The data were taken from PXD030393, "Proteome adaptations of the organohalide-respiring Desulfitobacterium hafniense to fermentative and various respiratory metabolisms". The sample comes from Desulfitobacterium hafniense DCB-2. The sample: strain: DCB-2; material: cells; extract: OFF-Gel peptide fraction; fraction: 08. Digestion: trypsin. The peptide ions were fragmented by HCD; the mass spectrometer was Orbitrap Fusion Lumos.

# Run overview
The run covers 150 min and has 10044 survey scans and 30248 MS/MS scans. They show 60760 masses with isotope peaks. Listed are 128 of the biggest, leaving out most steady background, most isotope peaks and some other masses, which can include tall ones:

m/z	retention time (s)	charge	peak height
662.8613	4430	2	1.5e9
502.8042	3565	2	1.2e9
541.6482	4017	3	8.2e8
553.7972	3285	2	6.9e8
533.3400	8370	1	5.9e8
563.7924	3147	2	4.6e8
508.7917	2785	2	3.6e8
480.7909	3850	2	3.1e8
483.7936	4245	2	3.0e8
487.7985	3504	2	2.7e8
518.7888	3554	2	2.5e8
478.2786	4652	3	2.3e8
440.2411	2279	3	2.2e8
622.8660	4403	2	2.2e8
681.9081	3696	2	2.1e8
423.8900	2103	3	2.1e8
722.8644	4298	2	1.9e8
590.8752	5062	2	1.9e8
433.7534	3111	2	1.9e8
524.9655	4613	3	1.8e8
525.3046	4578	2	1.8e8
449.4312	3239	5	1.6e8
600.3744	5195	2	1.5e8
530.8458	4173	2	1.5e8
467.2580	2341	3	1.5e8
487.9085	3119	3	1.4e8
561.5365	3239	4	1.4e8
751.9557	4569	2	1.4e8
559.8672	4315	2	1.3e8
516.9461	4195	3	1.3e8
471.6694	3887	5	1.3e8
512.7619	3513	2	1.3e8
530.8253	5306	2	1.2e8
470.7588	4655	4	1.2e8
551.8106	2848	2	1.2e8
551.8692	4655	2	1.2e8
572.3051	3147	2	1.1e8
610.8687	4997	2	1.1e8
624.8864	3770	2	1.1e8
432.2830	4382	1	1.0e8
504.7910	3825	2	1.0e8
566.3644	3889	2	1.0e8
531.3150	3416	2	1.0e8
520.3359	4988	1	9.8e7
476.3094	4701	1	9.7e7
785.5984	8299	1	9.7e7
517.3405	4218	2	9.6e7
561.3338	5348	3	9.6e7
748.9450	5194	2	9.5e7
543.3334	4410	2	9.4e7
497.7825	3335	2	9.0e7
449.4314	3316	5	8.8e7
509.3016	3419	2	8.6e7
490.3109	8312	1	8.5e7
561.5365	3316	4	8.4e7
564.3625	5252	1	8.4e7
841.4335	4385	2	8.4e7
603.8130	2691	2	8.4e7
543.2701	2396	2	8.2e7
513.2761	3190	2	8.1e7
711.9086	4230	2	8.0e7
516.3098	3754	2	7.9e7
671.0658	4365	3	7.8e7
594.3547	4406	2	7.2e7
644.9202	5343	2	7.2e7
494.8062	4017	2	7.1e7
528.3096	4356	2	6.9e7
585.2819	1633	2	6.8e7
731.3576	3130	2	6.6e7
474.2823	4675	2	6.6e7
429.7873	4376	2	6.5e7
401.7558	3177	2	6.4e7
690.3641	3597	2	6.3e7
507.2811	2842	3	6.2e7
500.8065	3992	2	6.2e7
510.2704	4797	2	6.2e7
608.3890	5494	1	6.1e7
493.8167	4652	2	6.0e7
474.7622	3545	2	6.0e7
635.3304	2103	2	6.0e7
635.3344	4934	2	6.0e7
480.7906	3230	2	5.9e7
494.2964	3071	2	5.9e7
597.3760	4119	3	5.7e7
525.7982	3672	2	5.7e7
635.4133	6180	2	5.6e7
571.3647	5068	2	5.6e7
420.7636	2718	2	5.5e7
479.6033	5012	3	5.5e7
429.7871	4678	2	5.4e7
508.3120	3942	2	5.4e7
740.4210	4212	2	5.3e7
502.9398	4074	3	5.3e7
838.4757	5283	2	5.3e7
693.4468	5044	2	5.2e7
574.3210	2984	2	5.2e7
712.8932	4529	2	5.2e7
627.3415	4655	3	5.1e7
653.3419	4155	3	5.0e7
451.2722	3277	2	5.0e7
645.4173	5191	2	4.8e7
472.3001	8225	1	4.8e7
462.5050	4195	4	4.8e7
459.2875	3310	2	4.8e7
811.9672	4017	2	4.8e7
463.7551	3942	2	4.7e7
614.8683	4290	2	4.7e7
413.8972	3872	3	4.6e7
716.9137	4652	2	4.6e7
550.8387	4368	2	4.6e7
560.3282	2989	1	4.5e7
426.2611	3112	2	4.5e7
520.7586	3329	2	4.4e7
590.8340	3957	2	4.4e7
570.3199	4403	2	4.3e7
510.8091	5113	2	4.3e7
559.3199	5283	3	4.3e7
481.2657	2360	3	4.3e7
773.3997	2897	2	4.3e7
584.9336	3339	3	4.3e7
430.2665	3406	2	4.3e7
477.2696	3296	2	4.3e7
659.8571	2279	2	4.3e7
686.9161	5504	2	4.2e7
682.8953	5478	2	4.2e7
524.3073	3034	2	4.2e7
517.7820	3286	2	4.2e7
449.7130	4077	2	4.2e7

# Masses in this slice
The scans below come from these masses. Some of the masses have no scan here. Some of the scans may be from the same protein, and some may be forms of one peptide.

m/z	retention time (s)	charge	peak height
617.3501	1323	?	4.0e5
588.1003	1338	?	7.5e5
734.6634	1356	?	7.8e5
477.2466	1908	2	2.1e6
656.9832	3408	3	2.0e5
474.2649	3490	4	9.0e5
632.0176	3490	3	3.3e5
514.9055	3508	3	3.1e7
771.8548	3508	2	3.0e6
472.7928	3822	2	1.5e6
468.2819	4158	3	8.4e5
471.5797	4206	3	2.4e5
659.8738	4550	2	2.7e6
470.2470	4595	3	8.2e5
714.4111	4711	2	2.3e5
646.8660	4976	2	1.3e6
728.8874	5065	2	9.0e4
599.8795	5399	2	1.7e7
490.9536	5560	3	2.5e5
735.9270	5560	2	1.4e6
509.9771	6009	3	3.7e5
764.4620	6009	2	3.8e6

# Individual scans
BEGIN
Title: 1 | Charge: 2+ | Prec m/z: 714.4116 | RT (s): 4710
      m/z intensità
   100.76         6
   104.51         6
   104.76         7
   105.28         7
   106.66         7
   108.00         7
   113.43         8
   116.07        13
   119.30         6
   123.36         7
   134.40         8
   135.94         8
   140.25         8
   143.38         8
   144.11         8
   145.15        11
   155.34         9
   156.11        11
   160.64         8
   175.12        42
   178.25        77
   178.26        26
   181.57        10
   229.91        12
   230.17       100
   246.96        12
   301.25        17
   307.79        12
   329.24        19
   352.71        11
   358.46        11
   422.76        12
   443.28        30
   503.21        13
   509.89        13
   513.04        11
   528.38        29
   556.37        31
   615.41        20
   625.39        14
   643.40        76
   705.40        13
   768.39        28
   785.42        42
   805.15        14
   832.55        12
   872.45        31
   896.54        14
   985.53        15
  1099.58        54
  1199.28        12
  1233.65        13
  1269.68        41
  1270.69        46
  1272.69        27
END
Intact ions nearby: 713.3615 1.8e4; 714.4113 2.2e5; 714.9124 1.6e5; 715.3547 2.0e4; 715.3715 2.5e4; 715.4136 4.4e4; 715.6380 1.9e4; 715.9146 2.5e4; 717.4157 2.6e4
Top candidate: [TMT6plex]-VNLSPPSVTER
Reliability: very strong
Source protein: Transcriptional regulator, AsnC family (Dhaf_2206, B8FSM9)
Explained peaks: 175.12 y1; 230.17 whole tag; 301.25 a1; 329.24 b1; 443.28 b2; 528.38 a3; 556.37 b3; 615.41 a4; 625.39 b4-H2O; 643.40 b4; 705.40 p-H2O 2+; 768.39 y7-NH3; 785.42 y7; 872.45 y8; 985.53 y9; 1099.58 y10

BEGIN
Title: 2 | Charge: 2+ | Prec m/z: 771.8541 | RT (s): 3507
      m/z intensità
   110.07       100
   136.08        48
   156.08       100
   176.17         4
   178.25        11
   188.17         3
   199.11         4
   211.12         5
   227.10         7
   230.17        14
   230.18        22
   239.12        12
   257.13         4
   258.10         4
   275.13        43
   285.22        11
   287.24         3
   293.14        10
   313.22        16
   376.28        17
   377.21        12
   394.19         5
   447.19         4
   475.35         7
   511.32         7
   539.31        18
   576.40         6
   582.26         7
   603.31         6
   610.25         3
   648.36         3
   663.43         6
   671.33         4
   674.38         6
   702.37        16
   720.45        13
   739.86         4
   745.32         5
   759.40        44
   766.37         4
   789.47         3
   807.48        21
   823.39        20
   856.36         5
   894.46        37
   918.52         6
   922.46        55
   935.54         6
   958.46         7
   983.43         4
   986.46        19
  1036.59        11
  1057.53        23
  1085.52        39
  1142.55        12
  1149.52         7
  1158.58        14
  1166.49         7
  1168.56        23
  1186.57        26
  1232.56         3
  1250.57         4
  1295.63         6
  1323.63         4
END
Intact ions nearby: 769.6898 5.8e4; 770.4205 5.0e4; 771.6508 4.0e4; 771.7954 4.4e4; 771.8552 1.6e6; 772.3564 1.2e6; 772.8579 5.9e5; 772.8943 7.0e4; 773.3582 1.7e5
Top candidate: [TMT6plex]-M[Oxidation]PEYGYYTHH
Reliability: very strong
Source protein: 3-chloro-4-hydroxyphenylacetate reductive dehalogenase (cprA, P81594)
Explained peaks: 110.07 immonium H; 136.08 immonium Y; 156.08 y1; 230.17 whole tag; 275.13 y2-H2O; 293.14 y2; 377.21 b1; 394.19 y3; 447.19 int. PEYG; 603.31 b3; 610.25 int. PEYGY; 702.37 b4-CH4SO; 739.86 p-CH4SO 2+; 759.40 b5-CH4SO; 766.37 b4; 823.39 b5; 922.46 b6-CH4SO; 958.46 a6; 986.46 b6; 1085.52 b7-CH4SO; 1149.52 b7; 1166.49 y9; 1186.57 b8-CH4SO; 1232.56 b8-H2O; 1250.57 b8; 1323.63 b9-CH4SO

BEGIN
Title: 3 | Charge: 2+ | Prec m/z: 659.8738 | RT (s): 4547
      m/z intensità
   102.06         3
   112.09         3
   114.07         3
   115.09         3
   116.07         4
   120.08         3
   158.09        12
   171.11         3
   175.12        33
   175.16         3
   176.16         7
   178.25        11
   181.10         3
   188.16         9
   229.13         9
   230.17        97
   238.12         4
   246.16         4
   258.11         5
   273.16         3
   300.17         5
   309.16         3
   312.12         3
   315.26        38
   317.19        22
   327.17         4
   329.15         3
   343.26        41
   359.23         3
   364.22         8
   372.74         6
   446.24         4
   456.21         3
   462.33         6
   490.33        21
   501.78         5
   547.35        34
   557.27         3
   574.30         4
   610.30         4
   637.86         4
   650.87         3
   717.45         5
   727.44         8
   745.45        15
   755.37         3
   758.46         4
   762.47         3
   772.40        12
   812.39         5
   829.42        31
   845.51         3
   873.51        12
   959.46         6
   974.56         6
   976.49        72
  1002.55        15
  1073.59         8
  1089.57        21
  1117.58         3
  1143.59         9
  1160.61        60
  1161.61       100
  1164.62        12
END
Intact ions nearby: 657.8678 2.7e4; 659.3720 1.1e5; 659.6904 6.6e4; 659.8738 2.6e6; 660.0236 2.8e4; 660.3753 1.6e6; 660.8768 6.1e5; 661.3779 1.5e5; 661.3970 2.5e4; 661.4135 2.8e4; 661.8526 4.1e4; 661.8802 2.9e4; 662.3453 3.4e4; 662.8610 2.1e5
Top candidate: [TMT6plex]-IFGPTQEAAR
Reliability: very strong
Source protein: Phosphoribosylamine--glycine ligase (purD, B8FP07)
Explained peaks: 102.06 immonium E; 112.09 immonium R-NH3; 120.08 immonium F; 158.09 y1-NH3; 175.12 y1; 229.13 y2-NH3; 230.17 whole tag; 246.16 y2; 258.11 int. QE; 300.17 y3-NH3; 309.16 int. PTQ-H2O; 315.26 a1; 317.19 y3; 327.17 int. PTQ; 329.15 int. QEA; 343.26 b1; 446.24 y4; 456.21 int. PTQE; 462.33 a2; 490.33 b2; 547.35 b3; 557.27 y5-NH3; 574.30 y5; 650.87 p-H2O 2+; 717.45 a5; 727.44 b5-H2O; 745.45 b5; 755.37 y7-NH3; 772.40 y7; 812.39 y8-NH3; 829.42 y8; 845.51 a6; 873.51 b6; 959.46 y9-NH3; 974.56 a7; 976.49 y9; 1002.55 b7; 1073.59 b8

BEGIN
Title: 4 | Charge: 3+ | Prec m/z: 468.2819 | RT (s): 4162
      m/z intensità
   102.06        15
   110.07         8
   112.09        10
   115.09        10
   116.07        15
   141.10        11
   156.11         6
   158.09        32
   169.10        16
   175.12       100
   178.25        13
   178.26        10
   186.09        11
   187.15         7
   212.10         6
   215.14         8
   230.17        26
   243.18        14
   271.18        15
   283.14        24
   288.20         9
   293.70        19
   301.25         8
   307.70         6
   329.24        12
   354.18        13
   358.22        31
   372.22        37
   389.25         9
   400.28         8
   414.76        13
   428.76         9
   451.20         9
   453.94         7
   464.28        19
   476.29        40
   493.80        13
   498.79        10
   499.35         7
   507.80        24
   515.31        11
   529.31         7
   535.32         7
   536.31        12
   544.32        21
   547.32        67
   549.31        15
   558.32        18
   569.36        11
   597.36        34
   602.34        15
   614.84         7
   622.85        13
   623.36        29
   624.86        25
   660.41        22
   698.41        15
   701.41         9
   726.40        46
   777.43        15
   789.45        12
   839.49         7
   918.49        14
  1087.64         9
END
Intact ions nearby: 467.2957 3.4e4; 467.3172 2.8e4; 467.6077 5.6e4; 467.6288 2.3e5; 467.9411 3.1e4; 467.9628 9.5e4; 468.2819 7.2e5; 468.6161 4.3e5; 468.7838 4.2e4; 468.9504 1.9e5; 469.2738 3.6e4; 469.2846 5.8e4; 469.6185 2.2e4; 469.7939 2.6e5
Top candidate: [TMT6plex]-VREEIASTLR
Reliability: very strong
Source protein: Diguanylate cyclase (Dhaf_3290, B8G2F8)
Explained peaks: 102.06 immonium E; 112.09 immonium R-NH3; 158.09 y1-NH3; 175.12 y1; 187.15 int. TL-CO; 215.14 int. TL; 230.17 whole tag; 243.18 b2 2+; 271.18 y2-NH3; 288.20 y2; 301.25 a1; 307.70 b3 2+; 329.24 b1; 372.22 b4 2+; 389.25 y3; 428.76 b5 2+; 464.28 b6 2+; 476.29 y4; 498.79 b7-H2O 2+; 507.80 b7 2+; 529.31 y5-H2O; 547.32 y5; 549.31 b8-H2O 2+; 558.32 b8 2+; 597.36 b3-NH3; 660.41 y6; 726.40 b4-NH3; 789.45 y7; 839.49 b5-NH3; 918.49 y8

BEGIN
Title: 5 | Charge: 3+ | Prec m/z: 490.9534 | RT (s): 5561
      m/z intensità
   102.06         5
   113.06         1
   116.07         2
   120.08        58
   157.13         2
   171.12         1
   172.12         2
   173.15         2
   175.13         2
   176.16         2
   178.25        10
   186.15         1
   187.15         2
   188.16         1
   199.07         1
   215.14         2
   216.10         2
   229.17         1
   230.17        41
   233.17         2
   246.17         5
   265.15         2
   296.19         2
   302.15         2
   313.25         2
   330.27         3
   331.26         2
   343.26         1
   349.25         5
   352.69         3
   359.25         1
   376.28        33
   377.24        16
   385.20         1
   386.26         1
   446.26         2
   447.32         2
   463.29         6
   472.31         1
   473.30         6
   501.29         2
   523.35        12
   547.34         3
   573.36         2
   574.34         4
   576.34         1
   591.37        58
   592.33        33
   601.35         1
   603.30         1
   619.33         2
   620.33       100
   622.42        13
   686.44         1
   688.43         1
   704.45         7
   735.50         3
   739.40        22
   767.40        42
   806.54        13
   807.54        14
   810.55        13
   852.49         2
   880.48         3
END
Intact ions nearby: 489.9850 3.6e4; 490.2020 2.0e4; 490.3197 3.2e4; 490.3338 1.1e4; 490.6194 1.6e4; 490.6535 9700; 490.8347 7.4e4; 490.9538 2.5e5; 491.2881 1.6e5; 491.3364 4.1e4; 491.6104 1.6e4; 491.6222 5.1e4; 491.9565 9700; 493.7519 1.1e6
Top candidate: [TMT6plex]-FNEFITNK[TMT6plex]
Reliability: strong
Source protein: 6,7-dimethyl-8-ribityllumazine synthase (ribH, B8FXB6)
Explained peaks: 102.06 immonium E; 120.08 immonium F; 187.15 int. IT-CO; 215.14 int. IT; 216.10 int. TN; 230.17 whole tag; 296.19 y3 2+; 349.25 a1; 359.25 y1-NH3; 376.28 y1; 377.24 b1; 463.29 a2; 472.31 y2-H2O; 473.30 y2-NH3; 573.36 y3-H2O; 574.34 y3-NH3; 591.37 y3; 592.33 a3; 603.30 b3-NH3; 620.33 b3; 686.44 y4-H2O; 704.45 y4; 739.40 a4; 767.40 b4; 852.49 a5; 880.48 b5

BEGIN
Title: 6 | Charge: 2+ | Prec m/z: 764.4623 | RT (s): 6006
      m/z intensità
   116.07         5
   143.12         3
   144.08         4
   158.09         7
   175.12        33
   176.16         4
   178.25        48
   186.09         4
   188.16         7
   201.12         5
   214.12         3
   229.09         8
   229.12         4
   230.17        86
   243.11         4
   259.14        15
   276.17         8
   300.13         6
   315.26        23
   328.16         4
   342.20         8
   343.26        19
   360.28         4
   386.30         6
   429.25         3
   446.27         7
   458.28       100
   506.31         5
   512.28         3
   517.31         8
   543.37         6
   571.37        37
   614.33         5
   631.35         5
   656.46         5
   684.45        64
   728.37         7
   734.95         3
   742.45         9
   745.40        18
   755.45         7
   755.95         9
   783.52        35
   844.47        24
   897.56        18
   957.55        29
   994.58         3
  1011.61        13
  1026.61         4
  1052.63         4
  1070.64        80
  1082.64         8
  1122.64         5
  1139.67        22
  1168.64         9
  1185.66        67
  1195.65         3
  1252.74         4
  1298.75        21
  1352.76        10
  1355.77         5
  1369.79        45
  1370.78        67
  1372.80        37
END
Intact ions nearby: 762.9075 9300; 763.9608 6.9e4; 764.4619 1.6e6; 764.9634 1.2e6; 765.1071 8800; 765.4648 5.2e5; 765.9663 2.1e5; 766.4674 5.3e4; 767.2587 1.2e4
Top candidate: [TMT6plex]-IDILVNNAGITR
Reliability: very strong
Source protein: 3-oxoacyl-[acyl-carrier-protein] reductase (Dhaf_3817, B8FRS3)
Explained peaks: 158.09 y1-NH3; 175.12 y1; 186.09 int. NA; 201.12 int. DI-CO; 214.12 int. VN; 229.09 int. NN; 229.12 int. DI; 230.17 whole tag; 243.11 int. NAG; 259.14 y2-NH3; 276.17 y2; 300.13 int. NNA; 315.26 a1; 328.16 int. VNN; 342.20 int. DIL; 343.26 b1; 429.25 y4-NH3; 446.27 y4; 458.28 b2; 517.31 y5; 543.37 a3; 571.37 b3; 614.33 y6-NH3; 631.35 y6; 656.46 a4; 684.45 b4; 728.37 y7-NH3; 745.40 y7; 755.45 p-H2O 2+; 755.95 p-NH3 2+; 783.52 b5; 844.47 y8; 897.56 b6; 957.55 y9; 994.58 b7-NH3; 1011.61 b7; 1052.63 y10-H2O; 1070.64 y10; 1082.64 b8; 1122.64 b9-NH3; 1139.67 b9; 1168.64 y11-NH3; 1185.66 y11; 1252.74 b10

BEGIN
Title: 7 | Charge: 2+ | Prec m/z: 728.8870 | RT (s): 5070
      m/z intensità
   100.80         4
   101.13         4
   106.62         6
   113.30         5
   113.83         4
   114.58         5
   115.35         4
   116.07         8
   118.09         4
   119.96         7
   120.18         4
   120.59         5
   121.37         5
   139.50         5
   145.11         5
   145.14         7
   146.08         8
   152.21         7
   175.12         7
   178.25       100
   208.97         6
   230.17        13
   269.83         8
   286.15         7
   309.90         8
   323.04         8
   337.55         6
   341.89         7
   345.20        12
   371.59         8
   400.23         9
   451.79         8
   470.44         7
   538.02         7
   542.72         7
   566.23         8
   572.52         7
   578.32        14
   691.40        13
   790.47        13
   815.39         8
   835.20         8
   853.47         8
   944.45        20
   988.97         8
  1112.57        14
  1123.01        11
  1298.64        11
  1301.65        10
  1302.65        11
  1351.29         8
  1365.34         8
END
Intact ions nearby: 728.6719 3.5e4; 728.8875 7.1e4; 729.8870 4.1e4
Top candidate: [TMT6plex]-DVC[Carbamidomethyl]PWGIPQR
Reliability: moderate
Source protein: 4Fe-4S ferredoxin iron-sulfur binding domain-containing protein (Dhaf_4394, B8FVJ7), if the peptide is right
Explained peaks: 175.12 y1; 230.17 whole tag; 286.15 y2-NH3; 345.20 b1; 400.23 y3; 853.47 y7; 944.45 b6; 1112.57 y9

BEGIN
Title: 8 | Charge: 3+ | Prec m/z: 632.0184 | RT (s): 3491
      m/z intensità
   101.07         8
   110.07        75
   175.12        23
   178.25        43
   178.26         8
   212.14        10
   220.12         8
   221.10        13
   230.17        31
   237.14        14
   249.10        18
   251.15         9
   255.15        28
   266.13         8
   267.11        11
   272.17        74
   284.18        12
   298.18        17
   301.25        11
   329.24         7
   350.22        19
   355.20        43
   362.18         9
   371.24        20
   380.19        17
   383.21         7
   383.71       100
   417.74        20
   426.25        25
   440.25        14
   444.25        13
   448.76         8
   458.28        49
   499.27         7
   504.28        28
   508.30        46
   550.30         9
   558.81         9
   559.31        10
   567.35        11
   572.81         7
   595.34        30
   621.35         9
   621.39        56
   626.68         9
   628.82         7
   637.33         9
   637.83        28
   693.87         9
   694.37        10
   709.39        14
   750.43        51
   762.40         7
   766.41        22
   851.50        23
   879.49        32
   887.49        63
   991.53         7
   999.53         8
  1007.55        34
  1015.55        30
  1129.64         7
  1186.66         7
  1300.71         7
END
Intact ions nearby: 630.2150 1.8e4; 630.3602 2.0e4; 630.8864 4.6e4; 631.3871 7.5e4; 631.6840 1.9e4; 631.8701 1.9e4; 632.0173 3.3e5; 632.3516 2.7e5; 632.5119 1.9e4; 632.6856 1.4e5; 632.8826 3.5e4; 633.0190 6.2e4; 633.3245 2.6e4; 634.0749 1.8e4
Top candidate: [TMT6plex]-VEHNGLQHEIHVPR
Reliability: very strong
Source protein: 4Fe-4S ferredoxin iron-sulfur binding domain-containing protein (Dhaf_4394, B8FVJ7)
Explained peaks: 101.07 immonium Q; 110.07 immonium H; 175.12 y1; 230.17 whole tag; 237.14 int. HV; 249.10 int. EH-H2O; 251.15 int. IH; 255.15 y2-NH3; 266.13 int. QH; 267.11 int. EH; 272.17 y2; 298.18 b3 2+; 301.25 a1; 329.24 b1; 350.22 int. IHV; 355.20 b4 2+; 362.18 int. HEI-H2O; 371.24 y3; 380.19 int. HEI; 383.71 b5 2+; 440.25 b6 2+; 444.25 y7 2+; 458.28 b2; 499.27 y8-H2O 2+; 504.28 b7 2+; 508.30 y4; 567.35 a3; 572.81 b8 2+; 595.34 b3; 621.39 y5; 628.82 b9-NH3 2+; 637.33 b9 2+; 693.87 b10 2+; 694.37 b10 2+ iso1; 709.39 b4; 750.43 y6; 762.40 b11 2+; 766.41 b5; 851.50 a6; 879.49 b6; 887.49 y7; 1007.55 b7; 1015.55 y8

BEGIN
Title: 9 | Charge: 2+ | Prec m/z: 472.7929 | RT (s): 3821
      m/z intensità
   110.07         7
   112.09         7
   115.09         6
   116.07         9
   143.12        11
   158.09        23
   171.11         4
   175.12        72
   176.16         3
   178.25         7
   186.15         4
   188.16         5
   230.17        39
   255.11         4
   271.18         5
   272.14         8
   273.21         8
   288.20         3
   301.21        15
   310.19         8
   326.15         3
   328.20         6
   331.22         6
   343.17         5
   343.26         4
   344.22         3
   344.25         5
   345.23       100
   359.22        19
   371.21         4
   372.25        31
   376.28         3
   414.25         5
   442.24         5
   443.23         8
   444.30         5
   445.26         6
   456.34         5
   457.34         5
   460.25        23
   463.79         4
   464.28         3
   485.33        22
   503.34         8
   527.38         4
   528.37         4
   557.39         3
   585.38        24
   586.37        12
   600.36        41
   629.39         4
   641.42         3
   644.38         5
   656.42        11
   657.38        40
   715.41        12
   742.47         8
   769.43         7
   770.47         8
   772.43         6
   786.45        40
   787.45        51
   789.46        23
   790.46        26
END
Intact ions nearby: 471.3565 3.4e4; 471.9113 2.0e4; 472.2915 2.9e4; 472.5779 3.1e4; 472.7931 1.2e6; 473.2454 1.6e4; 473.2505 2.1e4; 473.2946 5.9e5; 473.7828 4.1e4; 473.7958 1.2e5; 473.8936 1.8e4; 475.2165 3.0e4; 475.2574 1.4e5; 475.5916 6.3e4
Top candidate: [TMT6plex]-AALN[Deamidated]GIR
Reliability: very strong
Source protein: GIY-YIG nuclease family protein (Dhaf_1088, B8FZS4)
Explained peaks: 112.09 immonium R-NH3; 143.12 int. GI-CO; 158.09 y1-NH3; 171.11 int. GI; 175.12 y1; 230.17 whole tag; 271.18 y2-NH3; 273.21 a1; 288.20 y2; 301.21 b1; 328.20 y3-NH3; 344.25 a2; 345.23 y3; 372.25 b2; 442.24 y4-H2O; 443.23 y4-NH3; 457.34 a3; 460.25 y4; 463.79 p-H2O 2+; 464.28 p-NH3 2+; 485.33 b3; 600.36 b4; 629.39 a5; 644.38 y6; 657.38 b5; 742.47 a6; 770.47 b6

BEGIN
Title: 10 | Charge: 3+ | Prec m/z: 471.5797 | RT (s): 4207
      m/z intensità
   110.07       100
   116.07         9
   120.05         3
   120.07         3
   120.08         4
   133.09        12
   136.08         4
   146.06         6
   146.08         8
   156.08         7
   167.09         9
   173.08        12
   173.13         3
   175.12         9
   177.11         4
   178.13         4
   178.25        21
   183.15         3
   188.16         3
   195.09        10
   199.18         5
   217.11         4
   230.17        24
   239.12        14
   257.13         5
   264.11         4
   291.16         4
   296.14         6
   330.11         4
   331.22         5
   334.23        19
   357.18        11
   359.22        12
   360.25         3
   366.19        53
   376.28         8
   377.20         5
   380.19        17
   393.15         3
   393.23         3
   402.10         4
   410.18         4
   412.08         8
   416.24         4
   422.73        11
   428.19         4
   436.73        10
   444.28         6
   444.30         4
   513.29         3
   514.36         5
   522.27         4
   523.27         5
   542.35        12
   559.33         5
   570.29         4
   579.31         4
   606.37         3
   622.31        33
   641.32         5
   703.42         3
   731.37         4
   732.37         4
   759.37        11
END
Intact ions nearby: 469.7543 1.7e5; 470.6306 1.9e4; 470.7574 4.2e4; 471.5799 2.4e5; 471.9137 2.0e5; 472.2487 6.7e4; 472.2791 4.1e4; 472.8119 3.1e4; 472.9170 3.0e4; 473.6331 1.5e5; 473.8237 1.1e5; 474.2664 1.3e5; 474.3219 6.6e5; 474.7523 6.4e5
Top candidate: [TMT6plex]-SW[Trp->Kynurenin]DHLINGHT
Reliability: strong
Source protein: AAA ATPase (Dhaf_2031, B8FRF3)
Explained peaks: 110.07 immonium H; 120.07 y1; 230.17 whole tag; 239.12 y2-H2O; 257.13 y2; 296.14 y3-H2O; 380.19 b4 2+; 410.18 y4-H2O; 428.19 y4; 436.73 b5 2+; 523.27 y5-H2O; 622.31 b3; 731.37 a4; 759.37 b4

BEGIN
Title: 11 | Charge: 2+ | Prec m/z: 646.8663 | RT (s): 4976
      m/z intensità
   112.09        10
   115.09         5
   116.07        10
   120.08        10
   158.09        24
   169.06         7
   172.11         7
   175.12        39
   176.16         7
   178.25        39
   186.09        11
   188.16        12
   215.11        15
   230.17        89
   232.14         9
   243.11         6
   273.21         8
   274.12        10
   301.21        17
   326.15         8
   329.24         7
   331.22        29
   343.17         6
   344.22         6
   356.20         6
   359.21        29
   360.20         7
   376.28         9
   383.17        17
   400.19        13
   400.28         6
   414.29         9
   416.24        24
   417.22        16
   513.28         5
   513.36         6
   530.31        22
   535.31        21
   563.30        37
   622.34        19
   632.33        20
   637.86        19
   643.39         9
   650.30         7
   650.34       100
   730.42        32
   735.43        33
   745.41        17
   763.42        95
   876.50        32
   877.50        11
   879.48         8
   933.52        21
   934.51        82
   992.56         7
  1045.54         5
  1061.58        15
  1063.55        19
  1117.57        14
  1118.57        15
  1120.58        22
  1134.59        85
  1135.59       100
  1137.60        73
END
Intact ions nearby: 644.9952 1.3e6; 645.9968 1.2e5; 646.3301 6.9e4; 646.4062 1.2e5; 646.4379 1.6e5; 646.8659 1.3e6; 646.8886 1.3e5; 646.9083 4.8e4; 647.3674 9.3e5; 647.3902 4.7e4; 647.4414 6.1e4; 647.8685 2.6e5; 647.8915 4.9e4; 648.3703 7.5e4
Top candidate: [TMT6plex]-EGFSIIGQGR
Reliability: very strong
Source protein: Chromosome partition protein Smc (smc, B8FRR8)
Explained peaks: 112.09 immonium R-NH3; 120.08 immonium F; 158.09 y1-NH3; 175.12 y1; 186.09 int. GQ; 215.11 y2-NH3; 230.17 whole tag; 232.14 y2; 243.11 int. GQG; 331.22 a1; 343.17 y3-NH3; 356.20 int. IGQG; 359.21 b1; 360.20 y3; 400.19 y4-NH3; 416.24 b2; 417.22 y4; 513.28 y5-NH3; 530.31 y5; 535.31 a3; 563.30 b3; 622.34 a4; 632.33 b4-H2O; 637.86 p-H2O 2+; 643.39 y6; 650.34 b4; 730.42 y7; 735.43 a5; 745.41 b5-H2O; 763.42 b5; 876.50 b6; 877.50 y8; 933.52 b7; 934.51 y9; 1061.58 b8

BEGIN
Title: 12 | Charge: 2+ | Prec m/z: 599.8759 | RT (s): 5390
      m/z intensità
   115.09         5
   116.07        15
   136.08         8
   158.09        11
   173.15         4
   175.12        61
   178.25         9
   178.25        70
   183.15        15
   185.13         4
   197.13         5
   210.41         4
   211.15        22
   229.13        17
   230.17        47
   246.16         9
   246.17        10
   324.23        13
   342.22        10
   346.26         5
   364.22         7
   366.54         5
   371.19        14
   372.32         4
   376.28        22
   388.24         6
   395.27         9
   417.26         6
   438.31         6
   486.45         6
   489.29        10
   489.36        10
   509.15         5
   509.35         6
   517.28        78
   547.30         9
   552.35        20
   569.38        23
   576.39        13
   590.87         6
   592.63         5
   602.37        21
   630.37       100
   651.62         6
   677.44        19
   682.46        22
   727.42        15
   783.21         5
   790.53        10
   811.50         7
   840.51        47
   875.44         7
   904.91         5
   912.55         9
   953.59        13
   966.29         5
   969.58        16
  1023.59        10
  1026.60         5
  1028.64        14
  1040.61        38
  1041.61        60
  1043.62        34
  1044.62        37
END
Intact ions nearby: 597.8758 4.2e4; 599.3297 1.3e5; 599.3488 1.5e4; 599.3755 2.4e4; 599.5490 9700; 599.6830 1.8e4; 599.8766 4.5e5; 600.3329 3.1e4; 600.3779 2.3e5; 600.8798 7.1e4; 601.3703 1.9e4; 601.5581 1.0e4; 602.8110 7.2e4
Top candidate: [TMT6plex]-GTEIPLLAR
Reliability: very strong
Source protein: Metal dependent phosphohydrolase (Dhaf_4085, B8FT78)
Explained peaks: 158.09 y1-NH3; 175.12 y1; 183.15 int. IP-CO; 185.13 int. LA; 211.15 int. IP; 229.13 y2-NH3; 230.17 whole tag; 246.16 y2; 324.23 int. IPL; 342.22 y3-NH3; 388.24 b2; 395.27 int. PLLA; 489.29 a3; 517.28 b3; 552.35 y5-NH3; 569.38 y5; 590.87 p-H2O 2+; 602.37 a4; 630.37 b4; 682.46 y6; 727.42 b5; 811.50 y7; 840.51 b6; 912.55 y8; 953.59 b7

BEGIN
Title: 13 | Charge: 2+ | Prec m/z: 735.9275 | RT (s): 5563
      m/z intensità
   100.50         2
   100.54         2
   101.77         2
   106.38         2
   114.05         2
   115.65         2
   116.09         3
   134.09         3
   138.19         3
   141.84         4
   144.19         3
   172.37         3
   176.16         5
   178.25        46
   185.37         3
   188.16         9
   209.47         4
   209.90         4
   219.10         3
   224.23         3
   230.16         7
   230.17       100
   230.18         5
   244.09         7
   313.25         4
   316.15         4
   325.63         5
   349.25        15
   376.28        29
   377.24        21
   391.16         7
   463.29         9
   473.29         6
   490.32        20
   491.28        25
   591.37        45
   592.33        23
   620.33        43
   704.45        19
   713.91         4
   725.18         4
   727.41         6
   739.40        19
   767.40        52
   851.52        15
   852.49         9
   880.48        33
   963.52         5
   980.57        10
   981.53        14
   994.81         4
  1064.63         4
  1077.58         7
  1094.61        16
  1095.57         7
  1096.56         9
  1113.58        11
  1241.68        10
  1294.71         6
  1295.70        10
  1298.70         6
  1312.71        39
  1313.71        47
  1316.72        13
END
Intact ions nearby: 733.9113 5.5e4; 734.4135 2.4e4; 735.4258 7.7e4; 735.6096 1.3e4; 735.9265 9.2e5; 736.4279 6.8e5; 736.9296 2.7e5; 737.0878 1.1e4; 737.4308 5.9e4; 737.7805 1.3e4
Same neutral mass as scan 5, at another charge and at about the same time. Shared peaks include that scan's b1, b3, b4, b5, y1, y3 and y4.
Top candidate: [TMT6plex]-FNEFITNK[TMT6plex]
Reliability: very strong
Source protein: 6,7-dimethyl-8-ribityllumazine synthase (ribH, B8FXB6)
Explained peaks: 230.17 whole tag; 244.09 int. NE; 349.25 a1; 376.28 y1; 377.24 b1; 391.16 int. NEF; 463.29 a2; 473.29 y2-NH3; 490.32 y2; 491.28 b2; 591.37 y3; 592.33 a3; 620.33 b3; 704.45 y4; 727.41 p-NH3 2+; 739.40 a4; 767.40 b4; 851.52 y5; 852.49 a5; 880.48 b5; 963.52 b6-H2O; 980.57 y6; 981.53 b6; 1077.58 y7-NH3; 1094.61 y7; 1095.57 b7

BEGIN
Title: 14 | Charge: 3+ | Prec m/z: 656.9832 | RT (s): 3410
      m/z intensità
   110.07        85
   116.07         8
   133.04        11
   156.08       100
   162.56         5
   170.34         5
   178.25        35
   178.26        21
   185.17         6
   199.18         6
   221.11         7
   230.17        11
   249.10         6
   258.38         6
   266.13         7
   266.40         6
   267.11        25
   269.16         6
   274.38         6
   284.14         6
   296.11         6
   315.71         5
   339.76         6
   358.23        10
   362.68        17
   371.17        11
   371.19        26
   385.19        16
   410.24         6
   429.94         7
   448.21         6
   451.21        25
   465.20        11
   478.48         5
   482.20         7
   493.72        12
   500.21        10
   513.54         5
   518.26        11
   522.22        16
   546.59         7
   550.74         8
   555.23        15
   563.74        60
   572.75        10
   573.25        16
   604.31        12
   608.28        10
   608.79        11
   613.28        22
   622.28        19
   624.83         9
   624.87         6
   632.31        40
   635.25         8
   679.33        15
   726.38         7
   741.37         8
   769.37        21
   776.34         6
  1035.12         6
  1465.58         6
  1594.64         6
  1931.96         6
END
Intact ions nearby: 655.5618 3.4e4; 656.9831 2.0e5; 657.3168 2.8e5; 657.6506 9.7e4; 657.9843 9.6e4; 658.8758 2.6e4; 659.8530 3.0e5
Top candidate: [TMT6plex]-QC[Carbamidomethyl]NHC[Carbamidomethyl]GGTVLIESQH
Reliability: very strong
Source protein: Histone deacetylase superfamily (Dhaf_2733, B8FWE7)
Explained peaks: 110.07 immonium H; 133.04 immonium C(cam); 156.08 y1; 230.17 whole tag; 266.13 y2-H2O; 267.11 y2-NH3; 284.14 y2; 358.23 b1; 371.17 y3; 385.19 b4 2+; 465.20 b5 2+; 482.20 y4-H2O; 493.72 b6 2+; 500.21 y4; 518.26 b2; 522.22 b7 2+; 563.74 b8-H2O 2+; 572.75 b8 2+; 604.31 a3; 613.28 b9-H2O 2+; 622.28 b9 2+; 632.31 b3; 726.38 y6; 741.37 a4; 769.37 b4

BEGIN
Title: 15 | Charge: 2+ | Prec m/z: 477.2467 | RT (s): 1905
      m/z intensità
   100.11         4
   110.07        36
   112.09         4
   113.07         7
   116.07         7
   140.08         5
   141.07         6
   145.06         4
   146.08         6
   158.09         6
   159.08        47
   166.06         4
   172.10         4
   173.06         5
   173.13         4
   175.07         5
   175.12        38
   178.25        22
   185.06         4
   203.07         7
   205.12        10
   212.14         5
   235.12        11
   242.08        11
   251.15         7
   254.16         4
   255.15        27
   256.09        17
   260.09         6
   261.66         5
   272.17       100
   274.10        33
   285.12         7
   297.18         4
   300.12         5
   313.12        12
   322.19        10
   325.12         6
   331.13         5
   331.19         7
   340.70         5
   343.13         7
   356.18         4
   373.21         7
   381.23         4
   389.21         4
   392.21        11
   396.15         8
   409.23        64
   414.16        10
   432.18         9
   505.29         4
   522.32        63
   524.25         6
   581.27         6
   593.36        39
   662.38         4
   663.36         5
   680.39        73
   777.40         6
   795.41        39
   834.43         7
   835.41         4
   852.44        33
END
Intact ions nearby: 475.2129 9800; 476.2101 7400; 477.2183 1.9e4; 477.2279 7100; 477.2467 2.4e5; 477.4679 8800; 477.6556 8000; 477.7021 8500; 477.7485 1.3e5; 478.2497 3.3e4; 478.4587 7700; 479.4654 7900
Top candidate: TGDSAIHPR
Reliability: very strong
Source protein: 3-chloro-4-hydroxyphenylacetate reductive dehalogenase (cprA, P81594)
Explained peaks: 110.07 immonium H; 112.09 immonium R-NH3; 141.07 b2-H2O; 145.06 int. GD-CO; 158.09 y1-NH3; 159.08 b2; 173.06 int. GD; 175.07 int. DS-CO; 175.12 y1; 185.06 int. DS-H2O; 203.07 int. DS; 235.12 int. HP; 242.08 int. GDS-H2O; 251.15 int. IH; 254.16 y2-H2O; 255.15 y2-NH3; 256.09 b3-H2O; 260.09 int. GDS; 261.66 y4 2+; 272.17 y2; 274.10 b3; 297.18 y5 2+; 322.19 int. AIH; 331.13 int. GDSA; 340.70 y6 2+; 343.13 b4-H2O; 389.21 y7-H2O 2+; 392.21 y3-NH3; 409.23 y3; 414.16 b5-H2O; 432.18 b5; 505.29 y4-NH3; 522.32 y4; 593.36 y5; 662.38 y6-H2O; 663.36 y6-NH3; 680.39 y6; 777.40 y7-H2O; 795.41 y7; 834.43 y8-H2O; 835.41 y8-NH3; 852.44 y8

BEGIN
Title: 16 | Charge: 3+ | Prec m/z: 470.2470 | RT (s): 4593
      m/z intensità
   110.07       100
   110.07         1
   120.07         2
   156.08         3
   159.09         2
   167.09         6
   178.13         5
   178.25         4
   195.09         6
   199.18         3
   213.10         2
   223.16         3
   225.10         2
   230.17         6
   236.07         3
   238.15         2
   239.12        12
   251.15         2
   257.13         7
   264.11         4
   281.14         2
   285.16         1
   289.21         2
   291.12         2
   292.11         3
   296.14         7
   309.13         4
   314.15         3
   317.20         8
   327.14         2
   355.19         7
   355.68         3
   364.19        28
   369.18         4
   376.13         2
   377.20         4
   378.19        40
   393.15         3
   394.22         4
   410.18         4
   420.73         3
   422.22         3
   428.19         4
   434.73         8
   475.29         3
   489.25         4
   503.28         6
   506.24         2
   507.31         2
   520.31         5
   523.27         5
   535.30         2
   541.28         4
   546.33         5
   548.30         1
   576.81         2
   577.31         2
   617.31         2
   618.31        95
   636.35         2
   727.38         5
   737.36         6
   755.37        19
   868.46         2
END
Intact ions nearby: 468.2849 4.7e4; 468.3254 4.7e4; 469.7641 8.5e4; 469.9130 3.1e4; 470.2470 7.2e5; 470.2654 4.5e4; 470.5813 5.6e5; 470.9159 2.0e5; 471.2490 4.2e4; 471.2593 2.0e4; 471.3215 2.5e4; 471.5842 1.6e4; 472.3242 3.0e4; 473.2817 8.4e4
Compared with scan 10, this peptide measures about 4.00 Da lighter. Shared peaks include scan 10's y1, y2 and y4. Shifted by that mass, divided by the ion's charge: scan 10's b3 to 618.31, b4 to 755.37, b4 2+ to 378.19, b5 2+ to 434.73.
Top candidate: [TMT6plex]-SWDHLINGHT
Reliability: very strong
Source protein: AAA ATPase (Dhaf_2031, B8FRF3)
Explained peaks: 110.07 immonium H; 120.07 y1; 159.09 immonium W; 167.09 int. GH-CO; 195.09 int. GH; 223.16 int. HL-CO; 230.17 whole tag; 239.12 y2-H2O; 251.15 int. HL; 257.13 y2; 285.16 int. ING; 289.21 a1; 296.14 y3-H2O; 309.13 int. NGH; 314.15 y3; 317.20 b1; 369.18 b4-H2O 2+; 378.19 b4 2+; 410.18 y4-H2O; 422.22 int. INGH; 428.19 y4; 434.73 b5 2+; 475.29 a2; 503.28 b2; 523.27 y5-H2O; 541.28 y5; 548.30 b7 2+; 576.81 b8 2+; 577.31 b8 2+ iso1; 618.31 b3; 636.35 y6-H2O; 727.38 a4; 737.36 b4-H2O; 755.37 b4; 868.46 b5

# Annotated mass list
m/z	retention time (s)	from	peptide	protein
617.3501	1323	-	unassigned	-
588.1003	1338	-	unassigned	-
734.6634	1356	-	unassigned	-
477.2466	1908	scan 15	TGDSAIHPR	cprA
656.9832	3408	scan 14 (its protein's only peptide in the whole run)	[TMT6plex]-QC[Carbamidomethyl]NHC[Carbamidomethyl]GGTVLIESQH	Histone deacetylase superfamily (B8FWE7) (rests on one peptide)
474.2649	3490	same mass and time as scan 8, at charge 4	[TMT6plex]-VEHNGLQHEIHVPR	4Fe-4S ferredoxin iron-sulfur binding domain-containing protein (B8FVJ7)
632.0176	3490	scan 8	[TMT6plex]-VEHNGLQHEIHVPR	4Fe-4S ferredoxin iron-sulfur binding domain-containing protein (B8FVJ7)
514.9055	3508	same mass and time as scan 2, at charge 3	[TMT6plex]-M[Oxidation]PEYGYYTHH	cprA
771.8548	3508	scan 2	[TMT6plex]-M[Oxidation]PEYGYYTHH	cprA
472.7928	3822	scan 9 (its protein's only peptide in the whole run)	[TMT6plex]-AALN[Deamidated]GIR	GIY-YIG nuclease family protein (B8FZS4) (rests on one peptide)
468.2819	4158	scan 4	[TMT6plex]-VREEIASTLR	Diguanylate cyclase (B8G2F8)
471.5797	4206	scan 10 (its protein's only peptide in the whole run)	[TMT6plex]-SW[Trp->Kynurenin]DHLINGHT	AAA ATPase (B8FRF3) (rests on one peptide)
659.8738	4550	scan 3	[TMT6plex]-IFGPTQEAAR	purD
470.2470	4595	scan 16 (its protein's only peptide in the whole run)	[TMT6plex]-SWDHLINGHT	AAA ATPase (B8FRF3) (rests on one peptide)
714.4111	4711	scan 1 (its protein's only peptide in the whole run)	[TMT6plex]-VNLSPPSVTER	Transcriptional regulator, AsnC family (B8FSM9) (rests on one peptide)
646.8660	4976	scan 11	[TMT6plex]-EGFSIIGQGR	smc
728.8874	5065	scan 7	[TMT6plex]-DVC[Carbamidomethyl]PWGIPQR (uncertain)	4Fe-4S ferredoxin iron-sulfur binding domain-containing protein (B8FVJ7), if the peptide is right
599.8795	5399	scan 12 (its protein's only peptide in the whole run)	[TMT6plex]-GTEIPLLAR	Metal dependent phosphohydrolase (B8FT78) (rests on one peptide)
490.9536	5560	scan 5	[TMT6plex]-FNEFITNK[TMT6plex]	ribH
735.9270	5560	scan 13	[TMT6plex]-FNEFITNK[TMT6plex]	ribH
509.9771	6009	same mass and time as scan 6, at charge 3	[TMT6plex]-IDILVNNAGITR	3-oxoacyl-[acyl-carrier-protein] reductase (B8FRS3)
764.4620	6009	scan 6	[TMT6plex]-IDILVNNAGITR	3-oxoacyl-[acyl-carrier-protein] reductase (B8FRS3)

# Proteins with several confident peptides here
- Scans 2 and 15: 2 peptides of 3-chloro-4-hydroxyphenylacetate reductive dehalogenase (cprA, P81594). These scans cover residues 179-188 and 292-300 of its 445 residues.